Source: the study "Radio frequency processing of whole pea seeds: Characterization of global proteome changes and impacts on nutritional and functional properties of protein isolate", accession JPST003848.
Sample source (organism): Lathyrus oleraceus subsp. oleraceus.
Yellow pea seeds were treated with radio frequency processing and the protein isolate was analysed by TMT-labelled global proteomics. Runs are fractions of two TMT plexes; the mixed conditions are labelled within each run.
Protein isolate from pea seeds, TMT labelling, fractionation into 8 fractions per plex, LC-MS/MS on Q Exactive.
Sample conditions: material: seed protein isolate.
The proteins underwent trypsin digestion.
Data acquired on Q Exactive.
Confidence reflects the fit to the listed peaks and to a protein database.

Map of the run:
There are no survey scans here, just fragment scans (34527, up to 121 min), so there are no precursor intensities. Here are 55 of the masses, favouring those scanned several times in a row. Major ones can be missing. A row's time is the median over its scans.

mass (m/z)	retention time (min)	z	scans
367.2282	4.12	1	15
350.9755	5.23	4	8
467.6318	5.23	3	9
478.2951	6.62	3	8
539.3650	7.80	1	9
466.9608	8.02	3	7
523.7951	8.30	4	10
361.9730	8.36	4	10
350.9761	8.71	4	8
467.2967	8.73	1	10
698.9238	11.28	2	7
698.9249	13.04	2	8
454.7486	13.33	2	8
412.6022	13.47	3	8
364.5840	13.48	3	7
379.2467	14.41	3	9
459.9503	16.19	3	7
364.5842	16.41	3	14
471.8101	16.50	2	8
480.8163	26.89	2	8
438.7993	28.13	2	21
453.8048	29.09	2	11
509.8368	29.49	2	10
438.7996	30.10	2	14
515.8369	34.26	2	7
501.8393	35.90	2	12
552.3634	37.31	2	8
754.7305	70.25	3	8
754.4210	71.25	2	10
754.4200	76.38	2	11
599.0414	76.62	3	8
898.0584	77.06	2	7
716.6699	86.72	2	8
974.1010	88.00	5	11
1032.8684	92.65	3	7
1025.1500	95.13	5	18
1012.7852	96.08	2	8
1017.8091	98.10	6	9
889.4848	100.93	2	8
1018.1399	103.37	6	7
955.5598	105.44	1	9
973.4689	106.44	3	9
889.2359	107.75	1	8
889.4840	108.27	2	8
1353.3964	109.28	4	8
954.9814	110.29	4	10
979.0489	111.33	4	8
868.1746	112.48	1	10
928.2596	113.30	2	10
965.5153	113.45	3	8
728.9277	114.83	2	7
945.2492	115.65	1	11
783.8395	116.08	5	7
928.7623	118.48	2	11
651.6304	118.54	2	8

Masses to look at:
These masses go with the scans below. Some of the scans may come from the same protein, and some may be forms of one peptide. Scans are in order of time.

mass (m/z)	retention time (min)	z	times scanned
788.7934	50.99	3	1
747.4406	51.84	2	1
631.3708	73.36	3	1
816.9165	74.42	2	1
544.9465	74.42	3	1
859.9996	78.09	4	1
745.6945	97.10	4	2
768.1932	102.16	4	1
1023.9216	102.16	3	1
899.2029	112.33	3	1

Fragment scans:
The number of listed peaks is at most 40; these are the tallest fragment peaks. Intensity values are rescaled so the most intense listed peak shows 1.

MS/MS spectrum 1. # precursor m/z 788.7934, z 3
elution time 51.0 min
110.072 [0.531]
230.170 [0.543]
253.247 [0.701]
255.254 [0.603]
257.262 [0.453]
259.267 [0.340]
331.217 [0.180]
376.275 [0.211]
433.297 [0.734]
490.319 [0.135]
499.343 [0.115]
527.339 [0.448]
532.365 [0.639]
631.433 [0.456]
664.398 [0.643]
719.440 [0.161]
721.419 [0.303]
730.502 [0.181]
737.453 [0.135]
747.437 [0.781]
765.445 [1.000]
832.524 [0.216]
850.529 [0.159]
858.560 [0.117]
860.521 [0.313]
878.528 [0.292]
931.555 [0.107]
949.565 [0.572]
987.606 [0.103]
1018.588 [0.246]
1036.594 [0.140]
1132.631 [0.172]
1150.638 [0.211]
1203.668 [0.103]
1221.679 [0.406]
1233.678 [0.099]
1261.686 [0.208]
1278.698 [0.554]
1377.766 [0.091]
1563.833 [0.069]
Possible peptides:
1. (+229.16)-TPVHTIASNAGVEGAVVVGK(+229.16) - 99%
Protein: Chaperonin CPN60-2, mitochondrial (KIW84_064624, A0A9D5ABC0)
Peak labels:
| m/z | ion |
|---|---|
| 765.445 | b(5) |
| 747.437 | b(5)-H2O |
| 433.297 | y(2) |
| 664.398 | b(4) |
| 532.365 | y(3) |
| 949.565 | b(7) |
| 1278.698 | b(11) |
| 230.170 | intact tag |
| 110.072 | H immonium |
| 631.433 | y(4) |
| 527.339 | b(3) |
| 1221.679 | b(10) |
| 860.521 | b(6)-H2O |
| 878.528 | b(6) |
| 1018.588 | b(8)-H2O |
| 376.275 | y(1) |
| 1150.638 | b(9) |
| 730.502 | y(5) |
| 331.217 | b(1) |
| 1132.631 | b(9)-H2O |
| 850.529 | a(6) |
| 1036.594 | b(8) |
| 737.453 | a(5) |
| 858.560 | y(7) |
| 499.343 | a(3) |
| 931.555 | b(7)-H2O |
| 1203.668 | b(10)-H2O |
| 987.606 | y(8) |
| 1377.766 | b(12) |
| 1563.833 | b(14) |

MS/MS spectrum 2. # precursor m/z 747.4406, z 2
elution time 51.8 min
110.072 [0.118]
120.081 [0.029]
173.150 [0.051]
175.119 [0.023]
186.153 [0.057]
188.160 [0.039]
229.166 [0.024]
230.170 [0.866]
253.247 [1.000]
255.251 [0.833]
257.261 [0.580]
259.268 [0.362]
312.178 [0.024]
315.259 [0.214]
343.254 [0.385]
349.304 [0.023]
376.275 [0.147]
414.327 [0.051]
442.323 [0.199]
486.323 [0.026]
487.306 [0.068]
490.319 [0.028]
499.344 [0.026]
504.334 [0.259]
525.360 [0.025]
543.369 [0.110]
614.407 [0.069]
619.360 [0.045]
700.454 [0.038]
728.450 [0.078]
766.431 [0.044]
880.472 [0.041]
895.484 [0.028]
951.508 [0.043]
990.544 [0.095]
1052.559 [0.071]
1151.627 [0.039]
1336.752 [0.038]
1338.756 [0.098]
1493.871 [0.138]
Possible peptides:
1. (+229.16)-LVTANFDQK(+229.16) - 99%
Protein: Chaperonin CPN60-2, mitochondrial (KIW84_064624, A0A9D5ABC0)
Peak labels:
| m/z | ion |
|---|---|
| 230.170 | intact tag |
| 343.254 | b(1) |
| 504.334 | y(2) |
| 315.259 | a(1) |
| 442.323 | b(2) |
| 376.275 | y(1) |
| 1493.871 | precursor |
| 543.369 | b(3) |
| 990.544 | b(7) |
| 728.450 | b(5) |
| 1052.559 | y(7) |
| 614.407 | b(4) |
| 487.306 | y(2)-NH3 |
| 414.327 | a(2) |
| 619.360 | y(3) |
| 766.431 | y(4) |
| 951.508 | y(6) |
| 880.472 | y(5) |
| 1151.627 | y(8) |
| 700.454 | a(5) |
| 120.081 | F immonium |
| 486.323 | y(2)-H2O |
| 525.360 | b(3)-H2O |

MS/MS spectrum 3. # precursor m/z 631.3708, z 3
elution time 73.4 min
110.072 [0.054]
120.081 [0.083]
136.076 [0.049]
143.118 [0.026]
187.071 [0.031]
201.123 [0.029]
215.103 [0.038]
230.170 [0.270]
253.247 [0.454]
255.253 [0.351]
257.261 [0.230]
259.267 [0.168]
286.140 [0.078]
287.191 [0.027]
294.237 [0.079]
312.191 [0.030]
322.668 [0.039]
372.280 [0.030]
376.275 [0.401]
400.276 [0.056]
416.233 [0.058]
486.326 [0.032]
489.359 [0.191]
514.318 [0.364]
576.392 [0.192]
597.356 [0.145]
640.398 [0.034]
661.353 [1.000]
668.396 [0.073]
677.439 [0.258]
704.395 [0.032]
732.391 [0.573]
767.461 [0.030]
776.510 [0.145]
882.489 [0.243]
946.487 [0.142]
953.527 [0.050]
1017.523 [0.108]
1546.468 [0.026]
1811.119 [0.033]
Possible peptides:
1. (+229.16)-GINM(+15.99)AVDAVVTSLK(+229.16) - 99%
Protein: Chaperonin CPN60-2, mitochondrial (KIW84_064624, A0A9D5ABC0)
Peak labels:
| m/z | ion |
|---|---|
| 661.353 | b(4) |
| 732.391 | b(5) |
| 376.275 | y(1) |
| 514.318 | b(3) |
| 230.170 | intact tag |
| 677.439 | y(4) |
| 882.489 | b(7)-CH4SO |
| 576.392 | y(3) |
| 489.359 | y(2) |
| 776.510 | y(5) |
| 597.356 | b(4)-CH4SO |
| 946.487 | b(7) |
| 1017.523 | b(8) |
| 286.140 | internal-AVD |
| 668.396 | b(5)-CH4SO |
| 400.276 | b(2) |
| 953.527 | b(8)-CH4SO |
| 215.103 | internal-VD |
| 486.326 | a(3) |
| 704.395 | a(5) |
| 187.071 | internal-DA |
| 767.461 | b(6)-CH4SO |
| 372.280 | a(2) |
| 201.123 | internal-VT |
| 287.191 | b(1) |

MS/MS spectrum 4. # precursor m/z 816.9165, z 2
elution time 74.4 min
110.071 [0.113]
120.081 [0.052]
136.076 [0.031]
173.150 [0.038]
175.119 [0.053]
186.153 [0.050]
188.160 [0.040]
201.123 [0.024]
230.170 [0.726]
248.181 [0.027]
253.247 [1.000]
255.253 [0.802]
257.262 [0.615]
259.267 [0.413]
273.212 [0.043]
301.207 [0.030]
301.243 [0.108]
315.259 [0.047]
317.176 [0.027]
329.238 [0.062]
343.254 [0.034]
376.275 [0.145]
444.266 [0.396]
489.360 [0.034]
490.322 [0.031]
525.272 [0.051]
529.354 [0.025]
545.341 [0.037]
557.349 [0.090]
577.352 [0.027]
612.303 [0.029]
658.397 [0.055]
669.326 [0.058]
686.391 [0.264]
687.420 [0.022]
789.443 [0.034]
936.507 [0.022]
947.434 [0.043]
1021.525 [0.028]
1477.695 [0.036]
Possible peptides:
1. [+229.1629]-VDLEMFGSC[+45.9877]K[+229.1629] - 90%
Protein: Chaperonin CPN60-2, mitochondrial (KIW84_064624, A0A9D5ABC0)
Peak labels:
| m/z | ion |
|---|---|
| 230.170 | intact tag |
| 444.266 | b(2) |
| 686.391 | b(4) |
| 376.275 | y(1) |
| 301.243 | a(1) |
| 557.349 | b(3) |
| 329.238 | b(1) |
| 669.326 | y(4) |
| 658.397 | a(4) |
| 120.081 | F immonium |
| 525.272 | y(2) |
| 947.434 | y(6) |
| 612.303 | y(3) |
| 1021.525 | b(7) |
| 529.354 | a(3) |

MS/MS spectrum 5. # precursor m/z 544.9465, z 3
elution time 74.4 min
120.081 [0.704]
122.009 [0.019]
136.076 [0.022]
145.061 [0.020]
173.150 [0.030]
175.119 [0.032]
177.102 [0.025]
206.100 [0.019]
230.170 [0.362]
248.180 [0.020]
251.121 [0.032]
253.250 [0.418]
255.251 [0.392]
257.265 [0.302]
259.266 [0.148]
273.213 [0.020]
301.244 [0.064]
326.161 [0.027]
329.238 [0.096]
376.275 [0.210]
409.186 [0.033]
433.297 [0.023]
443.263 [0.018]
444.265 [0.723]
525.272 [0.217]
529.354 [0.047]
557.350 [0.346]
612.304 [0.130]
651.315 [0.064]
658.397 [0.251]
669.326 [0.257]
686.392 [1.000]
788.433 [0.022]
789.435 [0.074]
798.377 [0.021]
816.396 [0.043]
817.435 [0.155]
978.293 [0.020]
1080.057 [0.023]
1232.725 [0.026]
The same neutral mass as scan 4, in a different charge state and at about the same time. Shared peaks include scan 4's b(1), b(2), b(3), b(4), y(1), y(2), y(3) and y(4).
Possible peptides:
1. [+229.1629]-VDLEMFGSC[+45.9877]K[+229.1629] - 90%
Protein: Chaperonin CPN60-2, mitochondrial (KIW84_064624, A0A9D5ABC0)
Peak labels:
| m/z | ion |
|---|---|
| 686.392 | b(4) |
| 444.265 | b(2) |
| 120.081 | F immonium |
| 230.170 | intact tag |
| 557.350 | b(3) |
| 669.326 | y(4) |
| 658.397 | a(4) |
| 525.272 | y(2) |
| 376.275 | y(1) |
| 817.435 | b(5) |
| 612.304 | y(3) |
| 329.238 | b(1) |
| 789.435 | a(5) |
| 651.315 | y(4)-H2O |
| 301.244 | a(1) |
| 529.354 | a(3) |
| 816.396 | y(5) |
| 326.161 | y(4)-H2O++ |
| 798.377 | y(5)-H2O |
| 145.061 | internal-GS |

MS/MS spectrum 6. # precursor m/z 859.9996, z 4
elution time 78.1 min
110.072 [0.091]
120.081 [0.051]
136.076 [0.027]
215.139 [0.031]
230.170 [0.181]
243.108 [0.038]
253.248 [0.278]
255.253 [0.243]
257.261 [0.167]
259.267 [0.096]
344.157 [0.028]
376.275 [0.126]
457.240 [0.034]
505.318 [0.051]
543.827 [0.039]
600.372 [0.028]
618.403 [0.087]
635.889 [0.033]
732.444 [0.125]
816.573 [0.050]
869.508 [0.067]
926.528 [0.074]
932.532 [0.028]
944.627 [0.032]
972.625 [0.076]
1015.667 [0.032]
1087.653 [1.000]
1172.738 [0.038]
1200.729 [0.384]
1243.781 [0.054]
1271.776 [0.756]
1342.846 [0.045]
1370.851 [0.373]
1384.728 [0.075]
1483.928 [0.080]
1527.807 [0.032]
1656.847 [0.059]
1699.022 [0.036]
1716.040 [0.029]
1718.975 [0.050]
Possible peptides:
1. (+229.16)-K(+229.16)SGLQDLAVLTGGQLITEDLGHNLEK(+229.16) - 99%
Protein: Chaperonin CPN60-2, mitochondrial (KIW84_064624, A0A9D5ABC0)
Peak labels:
| m/z | ion |
|---|---|
| 1087.653 | b(6) |
| 1271.776 | b(8) |
| 1200.729 | b(7) |
| 1370.851 | b(9) |
| 230.170 | intact tag |
| 376.275 | y(1) |
| 732.444 | y(4) |
| 110.072 | H immonium |
| 618.403 | y(3) |
| 1483.928 | b(10) |
| 972.625 | b(5) |
| 1384.728 | y(10) |
| 926.528 | y(6) |
| 869.508 | y(5) |
| 1243.781 | a(8) |
| 505.318 | y(2) |
| 1342.846 | a(9) |
| 1172.738 | a(7) |
| 243.108 | internal-GGQ |
| 1699.022 | b(13) |
| 944.627 | a(5) |
| 215.139 | internal-LT |
| 344.157 | internal-TGGQ |

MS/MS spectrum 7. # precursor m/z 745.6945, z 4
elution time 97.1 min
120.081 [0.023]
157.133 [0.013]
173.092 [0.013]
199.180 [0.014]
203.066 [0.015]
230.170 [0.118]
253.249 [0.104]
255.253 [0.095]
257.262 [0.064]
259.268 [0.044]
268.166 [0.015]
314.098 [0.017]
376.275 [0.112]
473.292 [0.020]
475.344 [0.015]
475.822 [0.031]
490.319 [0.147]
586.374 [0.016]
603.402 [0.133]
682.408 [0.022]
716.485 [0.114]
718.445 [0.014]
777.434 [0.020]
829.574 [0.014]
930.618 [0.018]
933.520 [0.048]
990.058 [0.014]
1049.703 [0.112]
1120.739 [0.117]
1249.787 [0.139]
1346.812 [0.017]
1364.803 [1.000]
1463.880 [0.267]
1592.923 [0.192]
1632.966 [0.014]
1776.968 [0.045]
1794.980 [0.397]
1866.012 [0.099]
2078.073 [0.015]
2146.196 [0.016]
Possible peptides:
1. (+229.16)-QRPLLIVAEDVESDALATLILNK(+229.16) - 99%
Protein: Chaperonin CPN60-2, mitochondrial (KIW84_064624, A0A9D5ABC0)
Peak labels:
| m/z | ion |
|---|---|
| 1364.803 | b(10) |
| 1794.980 | b(14) |
| 1463.880 | b(11) |
| 1592.923 | b(12) |
| 490.319 | y(2) |
| 1249.787 | b(9) |
| 603.402 | y(3) |
| 230.170 | intact tag |
| 1120.739 | b(8) |
| 716.485 | y(4) |
| 1049.703 | b(7) |
| 376.275 | y(1) |
| 1866.012 | b(15) |
| 933.520 | b(15)++ |
| 1776.968 | b(14)-H2O |
| 475.822 | b(6)++ |
| 473.292 | y(2)-NH3 |
| 930.618 | y(6) |
| 586.374 | y(3)-NH3 |
| 203.066 | internal-SD |
| 990.058 | b(16)++ |
| 829.574 | y(5) |
| 173.092 | internal-AT |

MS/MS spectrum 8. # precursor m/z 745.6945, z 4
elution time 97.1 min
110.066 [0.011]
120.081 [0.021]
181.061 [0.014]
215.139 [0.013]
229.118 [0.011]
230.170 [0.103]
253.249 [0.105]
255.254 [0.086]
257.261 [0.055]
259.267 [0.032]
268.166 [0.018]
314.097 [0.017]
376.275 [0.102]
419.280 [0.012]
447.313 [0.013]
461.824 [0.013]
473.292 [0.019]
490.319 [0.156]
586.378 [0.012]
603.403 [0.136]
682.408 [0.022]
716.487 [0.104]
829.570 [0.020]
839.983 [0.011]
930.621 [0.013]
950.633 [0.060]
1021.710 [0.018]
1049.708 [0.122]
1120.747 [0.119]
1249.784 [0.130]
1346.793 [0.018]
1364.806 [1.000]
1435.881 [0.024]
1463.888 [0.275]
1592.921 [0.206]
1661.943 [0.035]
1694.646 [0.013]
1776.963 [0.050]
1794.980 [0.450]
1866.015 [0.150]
The same precursor as scan 7 and at about the same time. Recurring here: scan 7's b(14), b(15), y(1), y(2), y(3), y(4), y(5) and y(6).
Possible peptides:
1. (+229.16)-QRPLLIVAEDVESDALATLILNK(+229.16) - 99%
Protein: Chaperonin CPN60-2, mitochondrial (KIW84_064624, A0A9D5ABC0)
Peak labels:
| m/z | ion |
|---|---|
| 1364.806 | b(10) |
| 1794.980 | b(14) |
| 1463.888 | b(11) |
| 1592.921 | b(12) |
| 490.319 | y(2) |
| 1866.015 | b(15) |
| 603.403 | y(3) |
| 1249.784 | b(9) |
| 1049.708 | b(7) |
| 1120.747 | b(8) |
| 716.487 | y(4) |
| 230.170 | intact tag |
| 376.275 | y(1) |
| 950.633 | b(6) |
| 1776.963 | b(14)-H2O |
| 1661.943 | b(13)-H2O |
| 1435.881 | a(11) |
| 829.570 | y(5) |
| 473.292 | y(2)-NH3 |
| 1346.793 | b(10)-H2O |
| 1021.710 | a(7) |
| 215.139 | internal-TL |
| 930.621 | y(6) |
| 419.280 | b(5)++ |
| 586.378 | y(3)-NH3 |
| 229.118 | internal-VE |

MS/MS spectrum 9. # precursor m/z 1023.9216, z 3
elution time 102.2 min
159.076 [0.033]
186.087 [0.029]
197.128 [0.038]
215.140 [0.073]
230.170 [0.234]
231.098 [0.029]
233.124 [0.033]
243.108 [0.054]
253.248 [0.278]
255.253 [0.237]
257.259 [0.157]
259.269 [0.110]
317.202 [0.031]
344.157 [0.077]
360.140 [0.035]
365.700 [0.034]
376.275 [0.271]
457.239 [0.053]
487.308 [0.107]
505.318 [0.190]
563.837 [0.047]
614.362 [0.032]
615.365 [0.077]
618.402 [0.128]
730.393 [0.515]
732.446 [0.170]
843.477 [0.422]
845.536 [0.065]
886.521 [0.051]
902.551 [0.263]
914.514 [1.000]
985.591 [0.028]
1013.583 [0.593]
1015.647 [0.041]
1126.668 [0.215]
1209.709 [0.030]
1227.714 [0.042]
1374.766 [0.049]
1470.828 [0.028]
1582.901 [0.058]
Possible peptides:
1. (+229.16)-SGLQDLAVLTGGQLITEELGLNLEK(+229.16) - 99%
Protein: a variant or close relative of Chaperonin CPN60-2, mitochondrial (KIW84_064624, A0A9D5ABC0)
Peak labels:
| m/z | ion |
|---|---|
| 914.514 | b(7) |
| 1013.583 | b(8) |
| 730.393 | b(5) |
| 843.477 | b(6) |
| 376.275 | y(1) |
| 902.551 | y(6) |
| 230.170 | intact tag |
| 1126.668 | b(9) |
| 505.318 | y(2) |
| 732.446 | y(4) |
| 618.402 | y(3) |
| 487.308 | b(3) |
| 344.157 | internal-TGGQ |
| 615.365 | b(4) |
| 215.140 | internal-LT |
| 845.536 | y(5) |
| 1582.901 | b(14) |
| 243.108 | internal-GGQ |
| 886.521 | a(7) |
| 1374.766 | y(10) |
| 563.837 | y(8)-H2O++ |
| 1227.714 | b(10) |
| 197.128 | internal-LT-H2O |
| 360.140 | internal-TEE |
| 159.076 | internal-TG |
| 317.202 | b(1) |
| 1209.709 | b(10)-H2O |
| 231.098 | internal-TE |
| 186.087 | internal-GQ |
| 1470.828 | y(11)-NH3 |
| 985.591 | a(8) |

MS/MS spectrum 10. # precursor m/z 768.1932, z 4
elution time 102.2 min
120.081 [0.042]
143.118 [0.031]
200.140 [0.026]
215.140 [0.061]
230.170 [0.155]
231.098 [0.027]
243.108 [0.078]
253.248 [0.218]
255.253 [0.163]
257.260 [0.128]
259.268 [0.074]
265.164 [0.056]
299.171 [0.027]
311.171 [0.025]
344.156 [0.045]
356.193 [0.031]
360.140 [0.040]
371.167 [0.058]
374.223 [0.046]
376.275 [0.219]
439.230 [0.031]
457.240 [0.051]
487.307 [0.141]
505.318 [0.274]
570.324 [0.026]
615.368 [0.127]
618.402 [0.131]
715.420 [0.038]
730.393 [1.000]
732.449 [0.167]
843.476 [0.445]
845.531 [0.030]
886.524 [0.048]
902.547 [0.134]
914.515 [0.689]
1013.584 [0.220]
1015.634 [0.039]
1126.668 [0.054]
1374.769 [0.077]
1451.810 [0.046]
The same neutral mass as scan 9, in a different charge state and at about the same time. Recurring here: scan 9's b(9), y(1), y(2), y(3), y(4), y(5), y(6) and y(10).
Possible peptides:
1. (+229.16)-SGLQDLAVLTGGQLITEELGLNLEK(+229.16) - 99%
Protein: a variant or close relative of Chaperonin CPN60-2, mitochondrial (KIW84_064624, A0A9D5ABC0)
Peak labels:
| m/z | ion |
|---|---|
| 730.393 | b(5) |
| 914.515 | b(7) |
| 843.476 | b(6) |
| 505.318 | y(2) |
| 1013.584 | b(8) |
| 376.275 | y(1) |
| 732.449 | y(4) |
| 230.170 | intact tag |
| 487.307 | b(3) |
| 902.547 | y(6) |
| 618.402 | y(3) |
| 615.368 | b(4) |
| 243.108 | internal-GGQ |
| 1374.769 | y(10) |
| 215.140 | internal-LT |
| 1126.668 | b(9) |
| 886.524 | a(7) |
| 374.223 | b(2) |
| 1451.810 | b(13)-H2O |
| 344.156 | internal-TGGQ |
| 360.140 | internal-TEE |
| 1015.634 | y(7) |
| 715.420 | y(4)-NH3 |
| 356.193 | internal-GGQL |
| 845.531 | y(5) |
| 231.098 | internal-TE |
| 299.171 | internal-GLQ |

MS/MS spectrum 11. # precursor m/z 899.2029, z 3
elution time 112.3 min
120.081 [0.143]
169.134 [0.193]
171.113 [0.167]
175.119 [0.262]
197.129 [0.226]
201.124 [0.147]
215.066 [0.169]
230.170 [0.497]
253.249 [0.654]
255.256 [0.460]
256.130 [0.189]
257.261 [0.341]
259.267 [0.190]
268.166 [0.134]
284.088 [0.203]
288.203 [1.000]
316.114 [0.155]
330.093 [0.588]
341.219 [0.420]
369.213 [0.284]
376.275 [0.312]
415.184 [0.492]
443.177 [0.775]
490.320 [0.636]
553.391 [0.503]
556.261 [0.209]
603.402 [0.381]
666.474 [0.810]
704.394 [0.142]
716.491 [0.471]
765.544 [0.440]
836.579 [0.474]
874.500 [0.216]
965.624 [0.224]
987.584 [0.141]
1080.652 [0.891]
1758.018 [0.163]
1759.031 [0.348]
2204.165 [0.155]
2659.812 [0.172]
Compared with scan 7, the neutral mass is about 284.16 Da lighter. The peaks in common include scan 7's y(1), y(2), y(3) and y(4). Shifted by that mass: scan 7's b(7) to 765.544 (b(5) here), b(8) to 836.579 (b(6) here), b(9) to 965.624 (b(7) here), b(10) to 1080.652 (b(8) here).
Possible peptides:
1. (+229.16)-PLLIVAEDVESDALATLILNK(+229.16) - 99%
Protein: Chaperonin CPN60-2, mitochondrial (KIW84_064624, A0A9D5ABC0)
Peak labels:
| m/z | ion |
|---|---|
| 1080.652 | b(8) |
| 666.474 | b(4) |
| 490.320 | y(2) |
| 553.391 | b(3) |
| 230.170 | intact tag |
| 415.184 | internal-VAED |
| 836.579 | b(6) |
| 716.491 | y(4) |
| 765.544 | b(5) |
| 341.219 | internal-ILN |
| 603.402 | y(3) |
| 376.275 | y(1) |
| 965.624 | b(7) |
| 316.114 | internal-AED |

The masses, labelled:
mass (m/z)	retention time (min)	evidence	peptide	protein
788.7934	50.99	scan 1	(+229.16)-TPVHTIASNAGVEGAVVVGK(+229.16)	Chaperonin CPN60-2, mitochondrial (A0A9D5ABC0)
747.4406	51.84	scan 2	(+229.16)-LVTANFDQK(+229.16)	Chaperonin CPN60-2, mitochondrial (A0A9D5ABC0)
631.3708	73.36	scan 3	(+229.16)-GINM(+15.99)AVDAVVTSLK(+229.16)	Chaperonin CPN60-2, mitochondrial (A0A9D5ABC0)
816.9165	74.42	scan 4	[+229.1629]-VDLEMFGSC[+45.9877]K[+229.1629]	Chaperonin CPN60-2, mitochondrial (A0A9D5ABC0)
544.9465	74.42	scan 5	[+229.1629]-VDLEMFGSC[+45.9877]K[+229.1629]	Chaperonin CPN60-2, mitochondrial (A0A9D5ABC0)
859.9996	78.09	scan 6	(+229.16)-K(+229.16)SGLQDLAVLTGGQLITEDLGHNLEK(+229.16)	Chaperonin CPN60-2, mitochondrial (A0A9D5ABC0)
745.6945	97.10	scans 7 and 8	(+229.16)-QRPLLIVAEDVESDALATLILNK(+229.16)	Chaperonin CPN60-2, mitochondrial (A0A9D5ABC0)
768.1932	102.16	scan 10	(+229.16)-SGLQDLAVLTGGQLITEELGLNLEK(+229.16)	a variant or close relative of Chaperonin CPN60-2, mitochondrial (A0A9D5ABC0)
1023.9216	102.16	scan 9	(+229.16)-SGLQDLAVLTGGQLITEELGLNLEK(+229.16)	a variant or close relative of Chaperonin CPN60-2, mitochondrial (A0A9D5ABC0)
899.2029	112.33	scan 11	(+229.16)-PLLIVAEDVESDALATLILNK(+229.16)	Chaperonin CPN60-2, mitochondrial (A0A9D5ABC0)

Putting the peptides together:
- Scans 1, 2, 3, 4, 5, 6, 7, 8, 9, 10 and 11: 8 peptides of Chaperonin CPN60-2, mitochondrial (KIW84_064624, A0A9D5ABC0) or of its close relatives.